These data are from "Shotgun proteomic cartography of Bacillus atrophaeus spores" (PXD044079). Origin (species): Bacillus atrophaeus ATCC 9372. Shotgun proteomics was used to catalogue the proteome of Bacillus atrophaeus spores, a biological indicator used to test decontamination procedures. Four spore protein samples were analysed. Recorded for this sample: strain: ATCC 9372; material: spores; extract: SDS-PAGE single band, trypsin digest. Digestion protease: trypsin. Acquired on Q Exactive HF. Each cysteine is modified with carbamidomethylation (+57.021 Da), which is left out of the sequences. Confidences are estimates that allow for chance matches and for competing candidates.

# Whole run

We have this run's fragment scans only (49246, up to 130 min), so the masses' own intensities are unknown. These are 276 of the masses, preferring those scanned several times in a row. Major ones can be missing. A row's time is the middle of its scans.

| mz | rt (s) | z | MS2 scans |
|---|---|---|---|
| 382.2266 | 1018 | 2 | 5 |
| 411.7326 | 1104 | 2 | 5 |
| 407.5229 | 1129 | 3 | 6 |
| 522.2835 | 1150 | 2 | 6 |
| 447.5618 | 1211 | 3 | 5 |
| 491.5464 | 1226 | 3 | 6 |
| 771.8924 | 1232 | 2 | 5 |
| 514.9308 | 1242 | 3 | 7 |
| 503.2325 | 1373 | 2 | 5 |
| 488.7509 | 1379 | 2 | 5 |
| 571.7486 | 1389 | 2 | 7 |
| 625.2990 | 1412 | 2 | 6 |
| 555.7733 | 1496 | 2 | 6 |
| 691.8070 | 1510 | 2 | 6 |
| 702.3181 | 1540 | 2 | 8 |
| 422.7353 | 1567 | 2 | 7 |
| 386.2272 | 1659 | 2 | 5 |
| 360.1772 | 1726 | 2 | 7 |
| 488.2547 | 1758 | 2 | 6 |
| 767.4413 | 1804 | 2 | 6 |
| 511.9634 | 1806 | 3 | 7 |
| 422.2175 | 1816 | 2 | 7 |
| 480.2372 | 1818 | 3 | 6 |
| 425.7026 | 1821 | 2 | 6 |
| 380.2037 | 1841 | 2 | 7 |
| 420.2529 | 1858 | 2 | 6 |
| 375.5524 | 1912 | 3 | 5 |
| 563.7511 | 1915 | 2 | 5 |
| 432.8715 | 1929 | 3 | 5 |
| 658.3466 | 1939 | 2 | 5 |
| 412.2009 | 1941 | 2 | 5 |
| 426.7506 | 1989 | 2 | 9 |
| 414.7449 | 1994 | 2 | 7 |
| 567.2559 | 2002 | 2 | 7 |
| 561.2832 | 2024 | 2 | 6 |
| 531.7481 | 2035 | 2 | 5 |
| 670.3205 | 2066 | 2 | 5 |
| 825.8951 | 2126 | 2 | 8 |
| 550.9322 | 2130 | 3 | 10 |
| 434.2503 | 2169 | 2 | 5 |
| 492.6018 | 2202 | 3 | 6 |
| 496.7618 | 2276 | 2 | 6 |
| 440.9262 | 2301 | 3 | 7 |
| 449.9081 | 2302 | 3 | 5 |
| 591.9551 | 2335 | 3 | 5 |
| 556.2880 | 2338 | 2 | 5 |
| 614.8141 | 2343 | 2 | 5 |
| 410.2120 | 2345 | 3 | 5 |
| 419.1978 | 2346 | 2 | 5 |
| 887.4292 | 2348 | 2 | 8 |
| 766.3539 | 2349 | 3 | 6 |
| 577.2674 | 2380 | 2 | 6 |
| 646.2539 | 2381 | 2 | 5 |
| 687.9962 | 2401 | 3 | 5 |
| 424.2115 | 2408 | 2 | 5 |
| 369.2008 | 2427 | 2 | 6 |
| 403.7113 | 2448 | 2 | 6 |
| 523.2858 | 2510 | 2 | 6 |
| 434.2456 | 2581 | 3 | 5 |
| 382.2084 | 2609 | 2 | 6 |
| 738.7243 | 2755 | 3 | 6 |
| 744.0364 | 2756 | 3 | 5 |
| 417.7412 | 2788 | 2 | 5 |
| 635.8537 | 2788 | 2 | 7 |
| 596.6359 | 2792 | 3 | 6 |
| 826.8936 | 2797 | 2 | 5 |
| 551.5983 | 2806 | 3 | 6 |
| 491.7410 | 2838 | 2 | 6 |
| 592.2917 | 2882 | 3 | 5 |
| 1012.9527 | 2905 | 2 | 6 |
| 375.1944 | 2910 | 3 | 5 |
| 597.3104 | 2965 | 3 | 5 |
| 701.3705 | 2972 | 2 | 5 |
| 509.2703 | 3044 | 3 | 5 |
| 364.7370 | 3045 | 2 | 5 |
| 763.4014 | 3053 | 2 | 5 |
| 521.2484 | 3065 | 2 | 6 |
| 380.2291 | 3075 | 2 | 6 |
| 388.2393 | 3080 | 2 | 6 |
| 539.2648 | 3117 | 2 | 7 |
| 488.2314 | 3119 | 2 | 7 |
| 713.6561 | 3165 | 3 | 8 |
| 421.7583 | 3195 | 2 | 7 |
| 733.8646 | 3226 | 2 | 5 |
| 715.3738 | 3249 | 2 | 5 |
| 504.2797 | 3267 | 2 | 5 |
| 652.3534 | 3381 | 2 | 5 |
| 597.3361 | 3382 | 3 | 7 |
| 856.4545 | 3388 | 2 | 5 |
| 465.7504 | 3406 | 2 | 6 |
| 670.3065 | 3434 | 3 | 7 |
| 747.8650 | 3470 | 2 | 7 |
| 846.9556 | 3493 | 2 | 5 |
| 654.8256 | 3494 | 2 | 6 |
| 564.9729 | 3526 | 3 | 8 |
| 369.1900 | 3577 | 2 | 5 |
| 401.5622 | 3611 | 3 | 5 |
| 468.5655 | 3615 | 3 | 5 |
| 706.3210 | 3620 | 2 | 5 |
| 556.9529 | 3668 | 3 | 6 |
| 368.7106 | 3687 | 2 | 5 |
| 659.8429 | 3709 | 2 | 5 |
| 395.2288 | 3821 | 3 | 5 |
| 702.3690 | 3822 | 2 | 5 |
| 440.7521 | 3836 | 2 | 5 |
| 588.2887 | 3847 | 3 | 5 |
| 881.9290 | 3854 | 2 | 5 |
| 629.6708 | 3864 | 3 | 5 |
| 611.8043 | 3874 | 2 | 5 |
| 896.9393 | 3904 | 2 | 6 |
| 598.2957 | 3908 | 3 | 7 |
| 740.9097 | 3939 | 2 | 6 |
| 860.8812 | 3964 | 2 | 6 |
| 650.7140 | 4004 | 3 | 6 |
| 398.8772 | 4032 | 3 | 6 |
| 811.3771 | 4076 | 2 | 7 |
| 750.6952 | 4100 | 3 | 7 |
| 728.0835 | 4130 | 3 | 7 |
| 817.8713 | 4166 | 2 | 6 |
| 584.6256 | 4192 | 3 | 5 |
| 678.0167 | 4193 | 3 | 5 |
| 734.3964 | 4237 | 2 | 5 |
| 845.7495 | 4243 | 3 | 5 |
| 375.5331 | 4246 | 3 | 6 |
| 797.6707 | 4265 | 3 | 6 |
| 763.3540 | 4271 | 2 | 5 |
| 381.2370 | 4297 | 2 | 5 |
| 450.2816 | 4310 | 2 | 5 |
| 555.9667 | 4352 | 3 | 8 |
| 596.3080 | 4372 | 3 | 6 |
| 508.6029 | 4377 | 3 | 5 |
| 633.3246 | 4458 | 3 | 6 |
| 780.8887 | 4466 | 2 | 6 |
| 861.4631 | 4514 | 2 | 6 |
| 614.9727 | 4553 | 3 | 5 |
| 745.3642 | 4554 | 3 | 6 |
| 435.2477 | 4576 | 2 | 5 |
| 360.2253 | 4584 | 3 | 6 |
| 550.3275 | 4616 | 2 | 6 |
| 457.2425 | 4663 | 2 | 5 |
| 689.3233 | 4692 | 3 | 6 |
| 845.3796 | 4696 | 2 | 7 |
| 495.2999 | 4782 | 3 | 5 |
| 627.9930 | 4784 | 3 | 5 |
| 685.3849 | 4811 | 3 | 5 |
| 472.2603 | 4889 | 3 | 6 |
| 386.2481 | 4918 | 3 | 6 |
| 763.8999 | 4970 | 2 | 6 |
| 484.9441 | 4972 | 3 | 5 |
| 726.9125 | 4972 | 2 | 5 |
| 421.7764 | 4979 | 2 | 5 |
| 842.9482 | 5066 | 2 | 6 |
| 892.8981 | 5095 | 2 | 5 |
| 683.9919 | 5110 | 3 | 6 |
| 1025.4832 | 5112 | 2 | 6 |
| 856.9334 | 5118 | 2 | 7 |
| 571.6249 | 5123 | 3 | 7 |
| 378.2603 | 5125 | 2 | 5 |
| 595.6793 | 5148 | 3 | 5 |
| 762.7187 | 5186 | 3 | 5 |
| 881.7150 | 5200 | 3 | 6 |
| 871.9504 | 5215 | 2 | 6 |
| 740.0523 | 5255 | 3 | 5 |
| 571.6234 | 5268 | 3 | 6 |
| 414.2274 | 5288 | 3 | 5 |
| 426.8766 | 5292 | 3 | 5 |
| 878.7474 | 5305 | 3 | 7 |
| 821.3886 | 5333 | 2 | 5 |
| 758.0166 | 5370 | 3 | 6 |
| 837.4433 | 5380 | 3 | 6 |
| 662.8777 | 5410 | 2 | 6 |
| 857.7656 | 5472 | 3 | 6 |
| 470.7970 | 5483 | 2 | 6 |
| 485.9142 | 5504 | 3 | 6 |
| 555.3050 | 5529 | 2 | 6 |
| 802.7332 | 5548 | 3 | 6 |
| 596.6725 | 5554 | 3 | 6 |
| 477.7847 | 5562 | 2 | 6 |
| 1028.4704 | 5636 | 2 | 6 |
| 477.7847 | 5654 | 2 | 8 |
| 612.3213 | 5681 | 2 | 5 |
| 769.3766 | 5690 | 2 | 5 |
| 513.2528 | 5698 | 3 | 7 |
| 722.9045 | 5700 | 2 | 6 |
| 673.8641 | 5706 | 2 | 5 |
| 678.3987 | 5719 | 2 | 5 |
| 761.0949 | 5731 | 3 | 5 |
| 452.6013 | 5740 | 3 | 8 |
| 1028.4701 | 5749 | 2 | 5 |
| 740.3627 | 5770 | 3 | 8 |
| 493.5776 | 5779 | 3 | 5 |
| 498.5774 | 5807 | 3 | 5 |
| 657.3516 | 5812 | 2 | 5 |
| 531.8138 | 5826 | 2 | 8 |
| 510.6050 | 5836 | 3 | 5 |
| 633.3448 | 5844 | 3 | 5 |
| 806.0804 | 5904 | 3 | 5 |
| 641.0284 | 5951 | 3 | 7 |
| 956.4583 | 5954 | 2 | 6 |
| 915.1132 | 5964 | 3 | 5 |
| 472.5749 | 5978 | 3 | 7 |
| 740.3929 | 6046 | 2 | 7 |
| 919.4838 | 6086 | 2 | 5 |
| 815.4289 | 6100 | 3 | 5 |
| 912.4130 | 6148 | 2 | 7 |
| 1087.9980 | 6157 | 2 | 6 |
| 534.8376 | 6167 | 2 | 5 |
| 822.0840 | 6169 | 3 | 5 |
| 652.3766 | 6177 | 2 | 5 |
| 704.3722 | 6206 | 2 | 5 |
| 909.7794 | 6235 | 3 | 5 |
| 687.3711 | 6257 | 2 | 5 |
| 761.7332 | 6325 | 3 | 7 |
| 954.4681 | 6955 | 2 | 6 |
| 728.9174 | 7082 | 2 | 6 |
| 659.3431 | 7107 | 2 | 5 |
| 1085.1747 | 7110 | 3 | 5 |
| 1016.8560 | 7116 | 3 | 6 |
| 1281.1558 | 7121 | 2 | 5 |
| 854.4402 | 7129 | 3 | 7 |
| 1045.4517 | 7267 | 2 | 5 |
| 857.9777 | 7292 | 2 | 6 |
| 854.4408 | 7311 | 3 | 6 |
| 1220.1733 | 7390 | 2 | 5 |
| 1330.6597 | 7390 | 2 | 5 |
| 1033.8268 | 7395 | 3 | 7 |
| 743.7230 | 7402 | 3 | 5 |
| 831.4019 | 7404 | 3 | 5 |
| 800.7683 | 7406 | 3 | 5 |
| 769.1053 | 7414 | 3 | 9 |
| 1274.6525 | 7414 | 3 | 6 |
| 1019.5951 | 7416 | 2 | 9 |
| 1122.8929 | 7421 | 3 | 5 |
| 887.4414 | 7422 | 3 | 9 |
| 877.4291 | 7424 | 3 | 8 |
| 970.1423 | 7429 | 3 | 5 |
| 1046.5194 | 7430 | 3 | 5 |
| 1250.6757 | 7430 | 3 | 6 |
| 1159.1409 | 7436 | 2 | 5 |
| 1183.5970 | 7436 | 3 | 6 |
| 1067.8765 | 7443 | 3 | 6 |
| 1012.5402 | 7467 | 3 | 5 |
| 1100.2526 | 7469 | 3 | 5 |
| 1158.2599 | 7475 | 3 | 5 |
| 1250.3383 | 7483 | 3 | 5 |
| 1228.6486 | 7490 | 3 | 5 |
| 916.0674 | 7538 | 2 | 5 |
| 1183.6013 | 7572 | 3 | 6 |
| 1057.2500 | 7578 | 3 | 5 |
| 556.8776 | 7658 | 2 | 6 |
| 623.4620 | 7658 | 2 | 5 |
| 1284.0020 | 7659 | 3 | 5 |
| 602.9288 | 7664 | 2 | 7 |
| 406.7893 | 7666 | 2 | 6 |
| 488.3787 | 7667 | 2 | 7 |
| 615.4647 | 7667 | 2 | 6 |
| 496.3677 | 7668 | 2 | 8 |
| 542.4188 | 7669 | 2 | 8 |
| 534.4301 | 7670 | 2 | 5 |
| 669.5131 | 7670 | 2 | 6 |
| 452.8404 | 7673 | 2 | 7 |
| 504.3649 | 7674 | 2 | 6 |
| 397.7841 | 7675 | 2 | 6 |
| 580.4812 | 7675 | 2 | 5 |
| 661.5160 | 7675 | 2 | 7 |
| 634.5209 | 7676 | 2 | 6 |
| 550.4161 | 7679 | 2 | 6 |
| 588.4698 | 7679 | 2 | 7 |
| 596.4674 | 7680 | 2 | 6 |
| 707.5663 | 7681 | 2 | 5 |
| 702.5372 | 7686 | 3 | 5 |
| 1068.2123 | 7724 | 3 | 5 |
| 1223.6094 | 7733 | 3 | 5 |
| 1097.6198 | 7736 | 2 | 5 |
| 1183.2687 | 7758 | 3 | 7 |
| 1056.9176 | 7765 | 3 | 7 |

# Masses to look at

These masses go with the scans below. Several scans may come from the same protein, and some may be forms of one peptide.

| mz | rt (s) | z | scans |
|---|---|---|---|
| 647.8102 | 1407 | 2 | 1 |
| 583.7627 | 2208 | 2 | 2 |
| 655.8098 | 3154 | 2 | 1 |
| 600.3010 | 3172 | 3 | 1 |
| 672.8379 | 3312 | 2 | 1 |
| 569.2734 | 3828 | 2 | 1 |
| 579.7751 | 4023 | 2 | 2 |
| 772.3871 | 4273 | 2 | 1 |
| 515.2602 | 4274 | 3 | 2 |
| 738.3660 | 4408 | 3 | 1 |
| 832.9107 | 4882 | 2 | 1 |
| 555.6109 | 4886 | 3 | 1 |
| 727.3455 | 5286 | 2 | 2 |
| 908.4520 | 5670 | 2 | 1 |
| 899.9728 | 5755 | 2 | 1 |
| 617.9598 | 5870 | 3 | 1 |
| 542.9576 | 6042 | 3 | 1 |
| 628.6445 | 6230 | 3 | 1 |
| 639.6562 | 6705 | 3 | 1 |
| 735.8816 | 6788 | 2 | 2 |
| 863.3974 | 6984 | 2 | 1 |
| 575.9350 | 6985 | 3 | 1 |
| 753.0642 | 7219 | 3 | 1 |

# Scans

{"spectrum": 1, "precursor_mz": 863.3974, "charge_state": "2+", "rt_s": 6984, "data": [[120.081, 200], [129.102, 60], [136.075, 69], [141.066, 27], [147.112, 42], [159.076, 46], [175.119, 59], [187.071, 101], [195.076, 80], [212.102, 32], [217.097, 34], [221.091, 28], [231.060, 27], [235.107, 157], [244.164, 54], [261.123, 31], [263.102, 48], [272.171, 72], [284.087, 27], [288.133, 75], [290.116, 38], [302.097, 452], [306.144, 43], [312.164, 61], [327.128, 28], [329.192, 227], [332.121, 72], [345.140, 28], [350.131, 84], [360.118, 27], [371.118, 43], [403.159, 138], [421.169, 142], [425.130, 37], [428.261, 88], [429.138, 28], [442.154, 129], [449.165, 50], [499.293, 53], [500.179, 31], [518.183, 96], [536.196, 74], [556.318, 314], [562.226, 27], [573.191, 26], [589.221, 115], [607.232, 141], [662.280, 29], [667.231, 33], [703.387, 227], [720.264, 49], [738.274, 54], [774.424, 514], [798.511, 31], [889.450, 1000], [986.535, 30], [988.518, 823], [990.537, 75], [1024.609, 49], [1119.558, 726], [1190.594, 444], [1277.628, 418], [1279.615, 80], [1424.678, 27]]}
Assignments:
immonium F 120.081
a2 159.076
y1 175.119
b2 187.071
int(FS-H2O) 217.097
int(DD) 231.060
int(FS) 235.107
int(DF) 263.102
y2 272.171
b3-H2O 284.087
int(FSA-H2O) 288.133
int(SAM) 290.116
b3 302.097
int(FSA) 306.144
y3-NH3 312.164
y3 329.192
int(DFS-H2O) 332.121
int(DFS) 350.131
a4 421.169
y4 428.261
b4 449.165
y5 499.293
b5-H2O 518.183
b5 536.196
y6 556.318
b6-H2O 589.221
b6 607.232
y7 703.387
b7-H2O 720.264
b7 738.274
y8 774.424
y9 889.450
y10 988.518
y11 1119.558
y12 1190.594
y13 1277.628
Candidate: ADDFSAMVDAFGAVGPR - secure, 99%
Source protein: Fatty acid beta-hydroxylating cytochrome P450 (BATR1942_19655, A0ABN3ZH56)

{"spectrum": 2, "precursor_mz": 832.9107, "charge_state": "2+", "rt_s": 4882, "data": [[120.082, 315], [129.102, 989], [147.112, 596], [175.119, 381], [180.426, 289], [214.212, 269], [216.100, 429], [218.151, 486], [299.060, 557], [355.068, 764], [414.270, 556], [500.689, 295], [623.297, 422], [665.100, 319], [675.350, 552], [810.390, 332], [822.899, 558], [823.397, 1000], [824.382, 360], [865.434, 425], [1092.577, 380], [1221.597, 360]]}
Assignments:
immonium F 120.082
y1-H2O 129.102
y1 147.112
y2 218.151
y5 623.297
y12^2+ 675.350
y7 865.434
y9 1092.577
Candidate: WEGAEKVELFEEAK - probable, 90%
Source protein: Fatty acid beta-hydroxylating cytochrome P450 (BATR1942_19655, A0ABN3ZH56)

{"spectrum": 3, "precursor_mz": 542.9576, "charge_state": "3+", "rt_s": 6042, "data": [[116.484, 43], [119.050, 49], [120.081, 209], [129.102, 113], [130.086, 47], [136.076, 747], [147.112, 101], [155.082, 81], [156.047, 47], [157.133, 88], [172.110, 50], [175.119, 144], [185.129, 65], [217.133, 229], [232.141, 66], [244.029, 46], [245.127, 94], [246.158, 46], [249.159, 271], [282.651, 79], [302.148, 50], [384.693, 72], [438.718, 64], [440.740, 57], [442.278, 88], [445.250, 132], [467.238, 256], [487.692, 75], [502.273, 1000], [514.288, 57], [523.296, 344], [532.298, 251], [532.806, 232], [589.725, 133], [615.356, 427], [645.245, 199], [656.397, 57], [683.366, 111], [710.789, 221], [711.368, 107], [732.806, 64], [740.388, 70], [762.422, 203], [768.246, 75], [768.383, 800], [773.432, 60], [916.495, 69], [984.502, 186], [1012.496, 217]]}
Assignments:
immonium F 120.081
immonium Y 136.076
int(GP) 155.082
y1 175.119
int(PF-CO) 217.133
int(PF) 245.127
y2 246.158
b4^2+ 282.651
int(PFG) 302.148
b6^2+ 384.693
y4 445.250
b3 467.238
y5 502.273
y10^2+ 532.298
y6 615.356
a5 683.366
b5 711.368
a6 740.388
y7 762.422
b6 768.383
y9 916.495
a8 984.502
b8 1012.496
Candidate: RFYPFGPFLGAQAR - secure, 99%
Source protein: Fatty acid beta-hydroxylating cytochrome P450 (BATR1942_19655, A0ABN3ZH56)

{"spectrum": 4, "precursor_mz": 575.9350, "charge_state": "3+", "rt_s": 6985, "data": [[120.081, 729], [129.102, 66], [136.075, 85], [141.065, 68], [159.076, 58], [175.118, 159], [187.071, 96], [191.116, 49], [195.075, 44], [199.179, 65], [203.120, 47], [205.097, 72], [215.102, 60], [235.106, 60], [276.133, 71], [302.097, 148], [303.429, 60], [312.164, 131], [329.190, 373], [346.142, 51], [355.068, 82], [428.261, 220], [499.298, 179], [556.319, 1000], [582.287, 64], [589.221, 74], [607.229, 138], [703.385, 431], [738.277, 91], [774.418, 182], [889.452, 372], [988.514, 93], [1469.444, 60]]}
Same neutral mass as scan 1, in a different charge state and at about the same time. Shared peaks include scan 1's y3, y4, y5, y6, y7, y8, y9 and y10.
Assignments:
immonium F 120.081
a2 159.076
y1 175.118
b2 187.071
int(FG) 205.097
int(VD) 215.102
int(FS) 235.106
int(AFG) 276.133
b3 302.097
y3-NH3 312.164
y3 329.190
int(MVD) 346.142
y4 428.261
y5 499.298
y6 556.319
b6-H2O 589.221
b6 607.229
y7 703.385
b7 738.277
y8 774.418
y9 889.452
y10 988.514
Candidate: ADDFSAMVDAFGAVGPR - secure, 99%
Source protein: Fatty acid beta-hydroxylating cytochrome P450 (BATR1942_19655, A0ABN3ZH56)

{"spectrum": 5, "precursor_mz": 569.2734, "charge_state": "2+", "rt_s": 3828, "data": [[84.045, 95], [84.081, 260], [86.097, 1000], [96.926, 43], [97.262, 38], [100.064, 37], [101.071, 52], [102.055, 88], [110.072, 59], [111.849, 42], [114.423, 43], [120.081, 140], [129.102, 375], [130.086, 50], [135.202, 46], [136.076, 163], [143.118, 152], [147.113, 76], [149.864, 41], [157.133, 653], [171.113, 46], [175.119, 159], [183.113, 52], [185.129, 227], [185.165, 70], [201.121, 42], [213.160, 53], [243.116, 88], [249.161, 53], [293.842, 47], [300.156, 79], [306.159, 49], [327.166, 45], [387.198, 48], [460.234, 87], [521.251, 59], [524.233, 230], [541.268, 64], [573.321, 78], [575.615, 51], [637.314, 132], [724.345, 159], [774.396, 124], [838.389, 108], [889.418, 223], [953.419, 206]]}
Assignments:
immonium L/I 86.097
a2 157.133
y1 175.119
int(SL-H2O) 183.113
b2 185.129
int(SL) 201.121
b3 300.156
y2 306.159
y4-CH4SO 460.234
y4 524.233
y5-CH4SO 573.321
y5 637.314
y6 724.345
y7-CH4SO 774.396
y7 838.389
y8-CH4SO 889.418
y8 953.419
Candidate: ALDNSLAM[+15.9949]MR - probable, 90%; ALDNSLAMM[+15.9949]R - outside chance, 10%
Localization is not certain.
Source protein: Fatty acid beta-hydroxylating cytochrome P450 (BATR1942_19655, A0ABN3ZH56)

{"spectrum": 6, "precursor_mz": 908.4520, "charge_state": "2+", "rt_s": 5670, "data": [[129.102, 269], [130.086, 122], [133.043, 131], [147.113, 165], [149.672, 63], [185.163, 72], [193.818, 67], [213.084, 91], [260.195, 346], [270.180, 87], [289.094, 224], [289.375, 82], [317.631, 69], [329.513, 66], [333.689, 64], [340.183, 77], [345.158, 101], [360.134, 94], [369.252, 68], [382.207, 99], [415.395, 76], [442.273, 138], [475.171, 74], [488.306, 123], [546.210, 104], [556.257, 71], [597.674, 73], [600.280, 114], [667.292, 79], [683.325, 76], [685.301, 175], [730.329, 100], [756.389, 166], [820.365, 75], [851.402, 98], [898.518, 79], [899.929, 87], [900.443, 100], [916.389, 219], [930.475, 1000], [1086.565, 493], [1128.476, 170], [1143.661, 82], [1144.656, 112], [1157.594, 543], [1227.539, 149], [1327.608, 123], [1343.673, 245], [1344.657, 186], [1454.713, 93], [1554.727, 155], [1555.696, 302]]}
Assignments:
y1-H2O 129.102
y1-NH3 130.086
immonium C(cam) 133.043
y1 147.113
int(PLE) 340.183
b3 345.158
int(ACQ) 360.134
int(CQW) 475.171
int(ACQW) 546.210
int(PLEES) 556.257
int(PLEESE) 685.301
b6 730.329
p-NH3^2+ 899.929
y8 930.475
y10 1086.565
y11 1157.594
y12 1343.673
y13-NH3 1454.713
Candidate: IACQWAGVPLEESEVK - probable, 90%
Source protein: Fatty acid beta-hydroxylating cytochrome P450 (BATR1942_19655, A0ABN3ZH56)

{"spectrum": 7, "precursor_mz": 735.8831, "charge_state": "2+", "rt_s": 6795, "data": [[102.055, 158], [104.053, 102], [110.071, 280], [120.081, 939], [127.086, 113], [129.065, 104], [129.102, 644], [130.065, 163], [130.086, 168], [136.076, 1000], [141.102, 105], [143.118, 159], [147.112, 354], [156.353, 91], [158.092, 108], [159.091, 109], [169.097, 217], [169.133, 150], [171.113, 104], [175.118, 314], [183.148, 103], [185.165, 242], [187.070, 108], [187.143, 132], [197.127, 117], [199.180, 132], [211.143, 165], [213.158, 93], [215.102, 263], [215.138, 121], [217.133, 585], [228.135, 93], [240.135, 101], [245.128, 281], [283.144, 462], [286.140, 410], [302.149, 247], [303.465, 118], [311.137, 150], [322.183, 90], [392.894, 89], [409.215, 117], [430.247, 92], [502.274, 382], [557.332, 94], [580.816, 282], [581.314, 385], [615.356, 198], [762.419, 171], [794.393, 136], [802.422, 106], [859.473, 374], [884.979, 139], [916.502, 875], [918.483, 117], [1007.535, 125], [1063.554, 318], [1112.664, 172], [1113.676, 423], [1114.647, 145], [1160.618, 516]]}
Relative to scan 3, the neutral mass is about 156.10 Da lighter. Recurring here: scan 3's y1, y5, y6, y7 and y9. Moved by the same mass: that scan's b3 to 311.137 (b2 here).
Assignments:
immonium F 120.081
int(GA) 129.065
immonium Y 136.076
int(LG-CO) 143.118
y1-NH3 158.092
int(LG) 171.113
y1 175.118
int(PF-CO) 217.133
int(PF) 245.128
a2 283.144
int(PFG) 302.149
b2 311.137
y8^2+ 430.247
y5 502.274
y11^2+ 580.816
y11^2+ 13C 581.314
y6 615.356
y7 762.419
y8 859.473
y9 916.502
y10 1063.554
y11 1160.618
Candidate: FYPFGPFLGAQAR - secure, 99%
Source protein: Fatty acid beta-hydroxylating cytochrome P450 (BATR1942_19655, A0ABN3ZH56)

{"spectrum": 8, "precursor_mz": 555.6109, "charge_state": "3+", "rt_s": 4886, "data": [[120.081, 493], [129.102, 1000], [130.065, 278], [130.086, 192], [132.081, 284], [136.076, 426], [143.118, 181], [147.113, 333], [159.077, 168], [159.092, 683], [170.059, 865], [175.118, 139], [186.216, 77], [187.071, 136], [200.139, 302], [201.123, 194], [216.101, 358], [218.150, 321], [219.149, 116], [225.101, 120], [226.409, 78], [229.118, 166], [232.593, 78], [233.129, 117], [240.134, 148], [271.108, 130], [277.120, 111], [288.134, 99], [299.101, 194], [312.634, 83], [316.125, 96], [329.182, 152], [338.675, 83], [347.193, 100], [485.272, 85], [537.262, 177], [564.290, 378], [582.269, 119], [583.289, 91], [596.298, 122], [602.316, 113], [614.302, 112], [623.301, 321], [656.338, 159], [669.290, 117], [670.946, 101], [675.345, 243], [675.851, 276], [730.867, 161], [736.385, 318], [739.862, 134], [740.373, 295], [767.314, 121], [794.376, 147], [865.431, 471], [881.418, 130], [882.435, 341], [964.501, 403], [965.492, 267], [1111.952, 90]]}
The same neutral mass as scan 2, at another charge and at about the same time. Recurring here: scan 2's y1, y2, y5, y7 and y12^2+.
Assignments:
immonium F 120.081
y1-H2O 129.102
y1-NH3 130.086
y1 147.113
immonium W 159.092
y2-H2O 200.139
y2-NH3 201.123
y2 218.150
a2 288.134
b2 316.125
y3-H2O 329.182
y3 347.193
y10-H2O^2+ 602.316
y5 623.301
y12^2+ 675.345
y12^2+ 13C 675.851
y13-H2O^2+ 730.867
y6 736.385
y13^2+ 739.862
y7 865.431
y8 964.501
Candidate: WEGAEKVELFEEAK - secure, 99%
Source protein: Fatty acid beta-hydroxylating cytochrome P450 (BATR1942_19655, A0ABN3ZH56)

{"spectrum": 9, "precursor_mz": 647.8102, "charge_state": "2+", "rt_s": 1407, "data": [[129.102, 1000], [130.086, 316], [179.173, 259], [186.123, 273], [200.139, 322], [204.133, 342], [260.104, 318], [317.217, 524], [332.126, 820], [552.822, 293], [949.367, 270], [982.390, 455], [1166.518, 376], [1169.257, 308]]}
Assignments:
y1-H2O 129.102
y1-NH3 130.086
b2 200.139
y9 982.390
y11 1166.518
Candidate: KAICMSGEEAAK - probable, 90%
Source protein: Fatty acid beta-hydroxylating cytochrome P450 (BATR1942_19655, A0ABN3ZH56)

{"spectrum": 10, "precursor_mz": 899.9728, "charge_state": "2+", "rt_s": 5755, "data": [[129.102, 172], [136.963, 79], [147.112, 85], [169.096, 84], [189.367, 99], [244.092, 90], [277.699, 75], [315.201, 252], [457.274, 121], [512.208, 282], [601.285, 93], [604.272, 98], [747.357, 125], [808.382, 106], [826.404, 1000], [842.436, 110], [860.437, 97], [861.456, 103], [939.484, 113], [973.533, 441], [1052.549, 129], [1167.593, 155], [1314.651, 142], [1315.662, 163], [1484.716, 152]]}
Assignments:
y1-H2O 129.102
y1 147.112
int(PA) 169.096
int(DQ) 244.092
y3 315.201
int(PQGGGD) 512.208
y7 601.285
b6 747.357
y9-H2O 808.382
y9 826.404
b7-H2O 842.436
b7 860.437
y10 939.484
b8 973.533
y11 1052.549
y12 1167.593
y13 1314.651
y13 13C 1315.662
b14 1484.716
Candidate: KDQLFDLIPQGGGDPAK - secure, 99%
Source protein: Fatty acid beta-hydroxylating cytochrome P450 (BATR1942_19655, A0ABN3ZH56)

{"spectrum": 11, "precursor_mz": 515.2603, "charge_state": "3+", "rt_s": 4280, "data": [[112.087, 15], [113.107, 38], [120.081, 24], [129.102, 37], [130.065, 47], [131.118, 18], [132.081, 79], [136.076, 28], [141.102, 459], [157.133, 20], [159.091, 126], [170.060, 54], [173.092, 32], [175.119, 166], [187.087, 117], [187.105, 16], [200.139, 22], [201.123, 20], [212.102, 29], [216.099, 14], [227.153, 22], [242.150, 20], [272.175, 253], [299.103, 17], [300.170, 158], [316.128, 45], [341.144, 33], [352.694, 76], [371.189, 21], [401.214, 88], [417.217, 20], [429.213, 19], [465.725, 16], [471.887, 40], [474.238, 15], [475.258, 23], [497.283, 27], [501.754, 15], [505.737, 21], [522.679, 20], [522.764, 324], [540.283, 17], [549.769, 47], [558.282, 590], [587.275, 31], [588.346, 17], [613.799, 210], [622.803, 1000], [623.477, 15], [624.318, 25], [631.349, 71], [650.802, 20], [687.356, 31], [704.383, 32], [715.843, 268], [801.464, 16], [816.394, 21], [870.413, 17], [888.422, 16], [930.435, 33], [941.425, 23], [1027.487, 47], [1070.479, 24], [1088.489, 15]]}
Assignments:
immonium R-NH3 112.087
immonium F 120.081
immonium W 159.091
y1 175.119
int(PN) 212.102
a2 272.175
b2 300.170
int(WE) 316.128
int(PNE) 341.144
y5^2+ 352.694
y3 401.214
y6^2+ 417.217
b3 429.213
y7-NH3^2+ 465.725
y7^2+ 474.238
y8^2+ 522.764
y4-NH3 540.283
y9-NH3^2+ 549.769
y9^2+ 558.282
y10-H2O^2+ 613.799
y10^2+ 622.803
y5-NH3 687.356
y5 704.383
y11^2+ 715.843
y6-NH3 816.394
y7-NH3 930.435
y8-NH3 1027.487
Candidate: LWEAPNEFRPER - secure, 99%
Source protein: Fatty acid beta-hydroxylating cytochrome P450 (BATR1942_19655, A0ABN3ZH56)

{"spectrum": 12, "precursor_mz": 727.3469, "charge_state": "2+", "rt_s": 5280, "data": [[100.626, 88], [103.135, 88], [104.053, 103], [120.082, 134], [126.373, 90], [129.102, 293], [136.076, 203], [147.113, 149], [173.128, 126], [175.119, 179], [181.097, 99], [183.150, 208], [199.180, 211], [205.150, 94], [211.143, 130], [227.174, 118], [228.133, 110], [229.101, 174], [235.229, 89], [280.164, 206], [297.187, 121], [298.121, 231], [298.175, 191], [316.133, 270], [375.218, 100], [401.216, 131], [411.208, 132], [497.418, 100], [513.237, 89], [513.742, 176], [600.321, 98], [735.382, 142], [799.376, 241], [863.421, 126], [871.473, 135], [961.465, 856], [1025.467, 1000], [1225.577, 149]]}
Assignments:
immonium M 104.053
immonium F 120.082
y1 175.119
b2 229.101
int(PSL-H2O) 280.164
b3-H2O 298.121
int(PSL) 298.175
b3 316.133
b4-H2O 411.208
y9^2+ 513.237
y7-CH4SO 735.382
b8 799.376
y9-CH4SO 961.465
y9 1025.467
y11 1225.577
Candidate: MPSLPESGFVM[+15.9949]SR - probable, 90%
Source protein: Fatty acid beta-hydroxylating cytochrome P450 (BATR1942_19655, A0ABN3ZH56)

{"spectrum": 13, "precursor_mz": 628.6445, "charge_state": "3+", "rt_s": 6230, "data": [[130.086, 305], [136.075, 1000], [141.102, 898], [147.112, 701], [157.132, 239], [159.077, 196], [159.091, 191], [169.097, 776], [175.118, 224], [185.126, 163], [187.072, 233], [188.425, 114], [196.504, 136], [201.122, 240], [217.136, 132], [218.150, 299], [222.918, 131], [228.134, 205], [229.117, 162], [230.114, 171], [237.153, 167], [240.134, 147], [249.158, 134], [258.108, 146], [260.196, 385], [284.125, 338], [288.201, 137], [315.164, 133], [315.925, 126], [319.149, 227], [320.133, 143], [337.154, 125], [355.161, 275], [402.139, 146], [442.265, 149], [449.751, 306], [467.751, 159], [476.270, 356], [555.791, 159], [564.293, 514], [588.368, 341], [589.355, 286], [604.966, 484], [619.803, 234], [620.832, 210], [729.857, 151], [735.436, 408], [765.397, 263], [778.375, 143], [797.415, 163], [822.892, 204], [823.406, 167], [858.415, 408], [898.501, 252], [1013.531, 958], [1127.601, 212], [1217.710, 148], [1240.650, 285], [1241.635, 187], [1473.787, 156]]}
Assignments:
y1-NH3 130.086
immonium Y 136.075
a2 141.102
y1 147.112
int(LA-CO) 157.132
int(AS) 159.077
b2 169.097
int(LA) 185.126
int(AD) 187.072
y2-NH3 201.122
y2 218.150
int(NL) 228.134
int(LD) 229.117
b3 240.134
int(ADA) 258.108
int(PAD) 284.125
b4-H2O 337.154
b4 355.161
y4-H2O 442.265
y7^2+ 449.751
y5 588.368
y16^3+ 604.966
y10^2+ 620.832
y12^2+ 729.857
y6 735.436
y13^2+ 765.397
y14^2+ 822.892
y15^2+ 858.415
y7 898.501
y8 1013.531
y10 1240.650
Candidate: APADASMNLDYFKELAK - secure, 99%
Source protein: Monooxygenase (BATR1942_20545, A0ABM5M4U0)

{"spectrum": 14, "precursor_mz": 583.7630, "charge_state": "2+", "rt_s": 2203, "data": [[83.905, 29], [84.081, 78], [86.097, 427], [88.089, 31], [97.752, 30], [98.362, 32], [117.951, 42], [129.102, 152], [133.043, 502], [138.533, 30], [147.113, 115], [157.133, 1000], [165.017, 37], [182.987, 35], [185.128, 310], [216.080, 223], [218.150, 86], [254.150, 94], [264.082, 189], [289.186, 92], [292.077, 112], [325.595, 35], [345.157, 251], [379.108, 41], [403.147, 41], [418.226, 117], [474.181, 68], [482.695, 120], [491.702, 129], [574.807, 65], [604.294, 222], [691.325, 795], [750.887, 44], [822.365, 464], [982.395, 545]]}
Assignments:
immonium K-NH3 84.081
immonium L/I 86.097
y1-H2O 129.102
immonium C(cam) 133.043
y1 147.113
a2 157.133
b2 185.128
y2 218.150
int(CM-CO) 264.082
y3 289.186
int(CM) 292.077
b3 345.157
int(CMS) 379.108
int(SGEE) 403.147
y4 418.226
y9-H2O^2+ 482.695
y9^2+ 491.702
y6 604.294
y7 691.325
y8 822.365
y9 982.395
Candidate: AICMSGEEAAK - secure, 99%
Source protein: Fatty acid beta-hydroxylating cytochrome P450 (BATR1942_19655, A0ABN3ZH56)

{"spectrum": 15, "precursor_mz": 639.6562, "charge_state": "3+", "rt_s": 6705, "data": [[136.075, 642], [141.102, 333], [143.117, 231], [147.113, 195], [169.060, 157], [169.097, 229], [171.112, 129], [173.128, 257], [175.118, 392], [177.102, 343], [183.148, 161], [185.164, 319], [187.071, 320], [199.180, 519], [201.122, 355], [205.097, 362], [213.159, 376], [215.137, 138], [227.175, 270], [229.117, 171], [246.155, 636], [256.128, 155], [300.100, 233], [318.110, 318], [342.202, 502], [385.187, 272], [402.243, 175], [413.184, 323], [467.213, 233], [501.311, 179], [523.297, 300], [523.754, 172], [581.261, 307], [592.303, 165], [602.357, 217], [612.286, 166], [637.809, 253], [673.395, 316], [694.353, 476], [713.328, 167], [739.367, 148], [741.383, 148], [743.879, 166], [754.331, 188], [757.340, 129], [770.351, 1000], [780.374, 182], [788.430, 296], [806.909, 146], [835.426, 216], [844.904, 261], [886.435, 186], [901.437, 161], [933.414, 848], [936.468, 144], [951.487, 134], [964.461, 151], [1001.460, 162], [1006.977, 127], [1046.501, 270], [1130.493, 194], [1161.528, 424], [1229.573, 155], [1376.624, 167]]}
Assignments:
immonium Y 136.075
b2-H2O 169.060
y1 175.118
int(LV-CO) 185.164
b2 187.071
int(LL-CO) 199.180
int(LD-CO) 201.122
int(LV) 213.159
int(LL) 227.175
int(LD) 229.117
y2 246.155
b3-H2O 300.100
b3 318.110
int(LLD) 342.202
b4-H2O 413.184
y8^2+ 467.213
y9^2+ 523.754
y10^2+ 581.261
y5 612.286
y11^2+ 637.809
y12^2+ 694.353
y6 713.328
y13^2+ 743.879
y7 770.351
y8 933.414
y9 1046.501
y10 1161.528
Candidate: EGMLVLLDLYGTNHDAR - secure, 99%
Source protein: Fatty acid beta-hydroxylating cytochrome P450 (BATR1942_19655, A0ABN3ZH56)

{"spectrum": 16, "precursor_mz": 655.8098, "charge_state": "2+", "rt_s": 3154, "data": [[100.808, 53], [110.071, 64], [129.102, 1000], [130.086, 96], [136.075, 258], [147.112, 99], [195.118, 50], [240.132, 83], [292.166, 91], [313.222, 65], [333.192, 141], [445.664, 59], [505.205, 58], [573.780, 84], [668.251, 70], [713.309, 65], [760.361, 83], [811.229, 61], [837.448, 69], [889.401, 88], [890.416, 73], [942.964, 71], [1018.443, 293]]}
Assignments:
y1-H2O 129.102
y1-NH3 130.086
immonium Y 136.075
y1 147.112
b2 292.166
y2 333.192
y8^2+ 573.780
b5 713.309
y5 760.361
y6 889.401
y7 1018.443
Candidate: YKEEYYTWK isolated at M+1 - probable, 90%
Source protein: Spore coat protein C (BATR1942_07445, A0ABN3ZAM3)

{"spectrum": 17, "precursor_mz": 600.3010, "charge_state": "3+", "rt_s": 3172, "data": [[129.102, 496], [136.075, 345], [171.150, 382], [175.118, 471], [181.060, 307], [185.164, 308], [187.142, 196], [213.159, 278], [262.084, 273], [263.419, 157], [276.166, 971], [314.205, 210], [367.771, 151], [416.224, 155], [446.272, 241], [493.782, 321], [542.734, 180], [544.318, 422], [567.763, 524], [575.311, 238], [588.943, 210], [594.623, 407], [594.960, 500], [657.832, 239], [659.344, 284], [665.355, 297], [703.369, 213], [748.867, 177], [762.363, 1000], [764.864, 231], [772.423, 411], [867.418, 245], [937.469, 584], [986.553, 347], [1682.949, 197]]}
Assignments:
immonium Y 136.075
y1 175.118
y2 276.166
b9^2+ 567.763
p-NH3^3+ 594.623
p-NH3^3+ 13C 594.960
y10^2+ 657.832
y5 665.355
b12^2+ 762.363
y12^2+ 764.864
y7 867.418
Candidate: NRVDRYQSDLFETR - probable, 90%
Source protein: Fatty acid beta-hydroxylating cytochrome P450 (BATR1942_19655, A0ABN3ZH56)
Likely interfering peptide: IVTLLDKPSGR, charge 2, m/z 599.86; its peaks: b2 213.159, b3 314.205, y4 416.224, y5 544.318, y6 659.344, y7 772.423, y9 986.553

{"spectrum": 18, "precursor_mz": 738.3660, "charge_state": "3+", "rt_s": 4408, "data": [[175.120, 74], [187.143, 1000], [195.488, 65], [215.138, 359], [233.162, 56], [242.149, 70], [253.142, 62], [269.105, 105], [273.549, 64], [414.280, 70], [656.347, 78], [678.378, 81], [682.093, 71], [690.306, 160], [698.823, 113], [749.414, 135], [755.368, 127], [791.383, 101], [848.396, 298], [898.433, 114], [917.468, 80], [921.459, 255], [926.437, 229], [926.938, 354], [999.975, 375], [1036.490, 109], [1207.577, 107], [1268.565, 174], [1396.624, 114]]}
Assignments:
a2 187.143
b2 215.138
int(IQ) 242.149
y5 678.378
y12-NH3^2+ 690.306
y12^2+ 698.823
y6 749.414
y13^2+ 755.368
y15^2+ 848.396
y8 921.459
y17^2+ 926.437
y17^2+ 13C 926.938
y18^2+ 999.975
y9 1036.490
y11 1268.565
y12 1396.624
Candidate: TLFGVDAIQTMDGDAHTHRK - secure, 99%
Source protein: Fatty acid beta-hydroxylating cytochrome P450 (BATR1942_19655, A0ABN3ZH56)

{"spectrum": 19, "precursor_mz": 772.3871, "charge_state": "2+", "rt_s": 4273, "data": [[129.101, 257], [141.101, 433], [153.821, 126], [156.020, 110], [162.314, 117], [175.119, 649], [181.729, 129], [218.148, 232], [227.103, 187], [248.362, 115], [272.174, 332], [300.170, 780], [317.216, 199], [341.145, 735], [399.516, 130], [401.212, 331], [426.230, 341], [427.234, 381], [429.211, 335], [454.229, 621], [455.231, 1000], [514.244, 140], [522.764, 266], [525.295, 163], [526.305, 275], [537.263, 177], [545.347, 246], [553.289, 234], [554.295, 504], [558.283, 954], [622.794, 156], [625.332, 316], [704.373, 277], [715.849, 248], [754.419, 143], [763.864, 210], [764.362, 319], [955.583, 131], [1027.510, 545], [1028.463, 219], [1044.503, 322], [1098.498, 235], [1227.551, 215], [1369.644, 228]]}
Same neutral mass as scan 11, in a different charge state and at about the same time. Shared peaks include scan 11's b3, y1, y3, y5, y8^2+, y9^2+, y10^2+ and y11^2+.
Assignments:
y1 175.119
int(PE) 227.103
a2 272.174
b2 300.170
int(PNE) 341.145
y3 401.212
b3 429.211
y8-NH3^2+ 514.244
y8^2+ 522.764
y9^2+ 558.283
y10^2+ 622.794
y5 704.373
y11^2+ 715.849
p-NH3^2+ 763.864
p-NH3^2+ 13C 764.362
y8-NH3 1027.510
y8 1044.503
y10-NH3 1227.551
b11 1369.644
Candidate: LWEAPNEFRPER - secure, 99%
Source protein: Fatty acid beta-hydroxylating cytochrome P450 (BATR1942_19655, A0ABN3ZH56)

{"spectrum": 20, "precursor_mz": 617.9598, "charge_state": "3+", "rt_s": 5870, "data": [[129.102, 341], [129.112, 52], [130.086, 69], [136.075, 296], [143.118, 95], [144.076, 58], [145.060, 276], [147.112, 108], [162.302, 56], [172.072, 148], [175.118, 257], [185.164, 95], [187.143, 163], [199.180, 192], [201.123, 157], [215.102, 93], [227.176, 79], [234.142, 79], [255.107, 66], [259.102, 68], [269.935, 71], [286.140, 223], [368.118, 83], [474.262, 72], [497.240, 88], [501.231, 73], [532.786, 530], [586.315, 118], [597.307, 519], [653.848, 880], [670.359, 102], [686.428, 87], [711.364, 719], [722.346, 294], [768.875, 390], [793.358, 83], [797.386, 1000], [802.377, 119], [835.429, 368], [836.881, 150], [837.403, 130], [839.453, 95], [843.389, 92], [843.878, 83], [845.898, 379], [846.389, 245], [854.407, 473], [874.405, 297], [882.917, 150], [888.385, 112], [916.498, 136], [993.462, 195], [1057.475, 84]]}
Assignments:
immonium R 129.112
int(GN-CO) 144.076
b2 145.060
int(GN) 172.072
y1 175.118
b3 259.102
y8^2+ 532.786
y9^2+ 597.307
y10^2+ 653.848
y5-NH3 670.359
y11^2+ 711.364
y12^2+ 768.875
y13^2+ 797.386
y14-NH3^2+ 845.898
y14^2+ 854.407
y15-NH3^2+ 874.405
y15^2+ 882.917
y7-NH3 916.498
Candidate: SGNGDDLEMFVQEVRR - secure, 99%
Source protein: Fatty acid beta-hydroxylating cytochrome P450 (BATR1942_19655, A0ABN3ZH56)

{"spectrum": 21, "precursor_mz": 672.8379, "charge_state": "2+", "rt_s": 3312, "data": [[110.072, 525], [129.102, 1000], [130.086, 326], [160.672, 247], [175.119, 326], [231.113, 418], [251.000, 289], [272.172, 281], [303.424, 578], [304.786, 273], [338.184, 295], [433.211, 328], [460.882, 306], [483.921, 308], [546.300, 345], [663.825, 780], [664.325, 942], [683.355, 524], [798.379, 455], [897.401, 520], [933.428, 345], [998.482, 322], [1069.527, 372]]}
Assignments:
immonium H 110.072
y1 175.119
y4 433.211
y5 546.300
p-H2O^2+ 663.825
p-NH3^2+ 664.325
y6 683.355
y7 798.379
y9 998.482
y10 1069.527
Candidate: QFASLDHLSNGR - secure, 99%
Source protein: Monooxygenase (BATR1942_20545, A0ABM5M4U0)

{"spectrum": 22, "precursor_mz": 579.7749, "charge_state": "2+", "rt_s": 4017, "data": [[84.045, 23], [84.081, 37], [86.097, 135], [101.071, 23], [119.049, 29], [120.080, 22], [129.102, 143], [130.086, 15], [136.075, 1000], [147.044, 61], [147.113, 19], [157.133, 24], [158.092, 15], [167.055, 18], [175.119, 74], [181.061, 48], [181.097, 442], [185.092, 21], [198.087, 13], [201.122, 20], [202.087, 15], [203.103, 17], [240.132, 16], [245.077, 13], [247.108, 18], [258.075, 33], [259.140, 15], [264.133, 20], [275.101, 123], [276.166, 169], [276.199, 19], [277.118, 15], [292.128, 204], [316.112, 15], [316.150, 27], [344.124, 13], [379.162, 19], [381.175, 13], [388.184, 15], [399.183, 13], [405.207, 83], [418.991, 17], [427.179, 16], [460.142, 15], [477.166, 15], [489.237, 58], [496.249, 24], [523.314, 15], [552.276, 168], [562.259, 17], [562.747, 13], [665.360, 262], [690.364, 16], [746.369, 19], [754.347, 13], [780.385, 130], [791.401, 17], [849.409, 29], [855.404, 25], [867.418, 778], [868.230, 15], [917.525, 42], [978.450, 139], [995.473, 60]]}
Against scan 17, the neutral mass is about 640.35 Da lighter. Shared peaks include scan 17's y1, y2, y5 and y7.
Assignments:
immonium E-H2O 84.045
immonium L/I 86.097
immonium Q 101.071
immonium F 120.080
immonium Y 136.075
y1-NH3 158.092
y1 175.119
y2-NH3 259.140
a2 264.133
b2-NH3 275.101
y2 276.166
int(FE) 277.118
b2 292.128
int(SDL) 316.150
b3 379.162
y3-NH3 388.184
y3 405.207
y8-H2O^2+ 489.237
y4 552.276
y5 665.360
b6 754.347
y6 780.385
y7-H2O 849.409
y7 867.418
y8-NH3 978.450
y8 995.473
Candidate: YQSDLFETR - secure, 99%
Source protein: Fatty acid beta-hydroxylating cytochrome P450 (BATR1942_19655, A0ABN3ZH56)

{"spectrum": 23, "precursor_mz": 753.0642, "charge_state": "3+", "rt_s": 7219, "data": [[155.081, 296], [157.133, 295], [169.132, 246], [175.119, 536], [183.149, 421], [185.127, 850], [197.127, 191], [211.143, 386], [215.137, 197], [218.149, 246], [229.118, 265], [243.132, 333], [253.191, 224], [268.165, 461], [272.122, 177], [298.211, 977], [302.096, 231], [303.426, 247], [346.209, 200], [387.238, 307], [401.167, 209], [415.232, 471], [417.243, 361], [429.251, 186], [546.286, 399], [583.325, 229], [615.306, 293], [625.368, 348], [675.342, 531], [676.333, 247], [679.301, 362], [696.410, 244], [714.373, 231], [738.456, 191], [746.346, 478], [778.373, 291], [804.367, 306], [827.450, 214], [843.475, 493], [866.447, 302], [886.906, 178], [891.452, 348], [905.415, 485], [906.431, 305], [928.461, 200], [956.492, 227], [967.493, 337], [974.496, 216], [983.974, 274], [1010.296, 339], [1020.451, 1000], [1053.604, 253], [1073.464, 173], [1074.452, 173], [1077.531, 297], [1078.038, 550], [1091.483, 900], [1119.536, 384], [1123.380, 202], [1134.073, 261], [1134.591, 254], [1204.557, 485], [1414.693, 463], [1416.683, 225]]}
Assignments:
int(PG) 155.081
a2 157.133
int(PI-CO) 183.149
b2 185.127
int(PI) 211.143
y2 218.149
int(PGI) 268.165
b3 298.211
y3 346.209
int(PGIF) 415.232
y4 417.243
b4 429.251
y5 546.286
b6 583.325
int(PGIFPI) 625.368
b7 696.410
y7 804.367
b8 843.475
y16^2+ 866.447
y8 905.415
y9 1020.451
b10 1053.604
y10-H2O 1073.464
y10-NH3 1074.452
y10 1091.483
y11 1204.557
y13 1414.693
Candidate: IAIMPGIFPIIADTEEEAQAK - secure, 99%
Source protein: Monooxygenase (BATR1942_20545, A0ABM5M4U0)

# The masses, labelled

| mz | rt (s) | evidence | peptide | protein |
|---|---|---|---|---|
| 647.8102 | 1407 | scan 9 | KAICMSGEEAAK | Fatty acid beta-hydroxylating cytochrome P450 (A0ABN3ZH56) |
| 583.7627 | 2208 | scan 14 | AICMSGEEAAK | Fatty acid beta-hydroxylating cytochrome P450 (A0ABN3ZH56) |
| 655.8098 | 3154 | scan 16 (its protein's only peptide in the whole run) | YKEEYYTWK isolated at M+1 | Spore coat protein C (A0ABN3ZAM3) (rests on one peptide) |
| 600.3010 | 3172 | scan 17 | NRVDRYQSDLFETR | Fatty acid beta-hydroxylating cytochrome P450 (A0ABN3ZH56) |
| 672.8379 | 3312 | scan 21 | QFASLDHLSNGR | Monooxygenase (A0ABM5M4U0) |
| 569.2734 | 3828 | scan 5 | ALDNSLAM[+15.9949]MR (site uncertain) | Fatty acid beta-hydroxylating cytochrome P450 (A0ABN3ZH56) |
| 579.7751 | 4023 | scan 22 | YQSDLFETR | Fatty acid beta-hydroxylating cytochrome P450 (A0ABN3ZH56) |
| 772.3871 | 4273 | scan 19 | LWEAPNEFRPER | Fatty acid beta-hydroxylating cytochrome P450 (A0ABN3ZH56) |
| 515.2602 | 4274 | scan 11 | LWEAPNEFRPER | Fatty acid beta-hydroxylating cytochrome P450 (A0ABN3ZH56) |
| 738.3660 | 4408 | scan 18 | TLFGVDAIQTMDGDAHTHRK | Fatty acid beta-hydroxylating cytochrome P450 (A0ABN3ZH56) |
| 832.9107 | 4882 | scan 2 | WEGAEKVELFEEAK | Fatty acid beta-hydroxylating cytochrome P450 (A0ABN3ZH56) |
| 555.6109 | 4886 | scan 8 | WEGAEKVELFEEAK | Fatty acid beta-hydroxylating cytochrome P450 (A0ABN3ZH56) |
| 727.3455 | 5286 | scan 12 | MPSLPESGFVM[+15.9949]SR | Fatty acid beta-hydroxylating cytochrome P450 (A0ABN3ZH56) |
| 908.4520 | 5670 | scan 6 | IACQWAGVPLEESEVK | Fatty acid beta-hydroxylating cytochrome P450 (A0ABN3ZH56) |
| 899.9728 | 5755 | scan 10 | KDQLFDLIPQGGGDPAK | Fatty acid beta-hydroxylating cytochrome P450 (A0ABN3ZH56) |
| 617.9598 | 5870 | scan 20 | SGNGDDLEMFVQEVRR | Fatty acid beta-hydroxylating cytochrome P450 (A0ABN3ZH56) |
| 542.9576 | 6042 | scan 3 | RFYPFGPFLGAQAR | Fatty acid beta-hydroxylating cytochrome P450 (A0ABN3ZH56) |
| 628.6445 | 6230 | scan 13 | APADASMNLDYFKELAK | Monooxygenase (A0ABM5M4U0) |
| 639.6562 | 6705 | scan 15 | EGMLVLLDLYGTNHDAR | Fatty acid beta-hydroxylating cytochrome P450 (A0ABN3ZH56) |
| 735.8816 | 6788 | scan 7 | FYPFGPFLGAQAR | Fatty acid beta-hydroxylating cytochrome P450 (A0ABN3ZH56) |
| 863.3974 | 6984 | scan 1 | ADDFSAMVDAFGAVGPR | Fatty acid beta-hydroxylating cytochrome P450 (A0ABN3ZH56) |
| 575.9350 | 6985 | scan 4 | ADDFSAMVDAFGAVGPR | Fatty acid beta-hydroxylating cytochrome P450 (A0ABN3ZH56) |
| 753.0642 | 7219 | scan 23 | IAIMPGIFPIIADTEEEAQAK | Monooxygenase (A0ABM5M4U0) |

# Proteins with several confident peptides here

- Scans 1, 2, 3, 4, 5, 6, 7, 8, 9, 10, 11, 12, 14, 15, 17, 18, 19, 20 and 22: 16 peptides of Fatty acid beta-hydroxylating cytochrome P450 (BATR1942_19655, A0ABN3ZH56). These scans cover residues 12-21, 29-42, 47-58, 79-98, 128-141, 147-162, 165-181, 272-300, 312-340, 345-361 and 402-414 of its 418 residues.
- Scans 13, 21 and 23: 3 peptides of Monooxygenase (BATR1942_20545, A0ABM5M4U0). These scans cover residues 29-45, 110-121 and 266-286 of its 441 residues.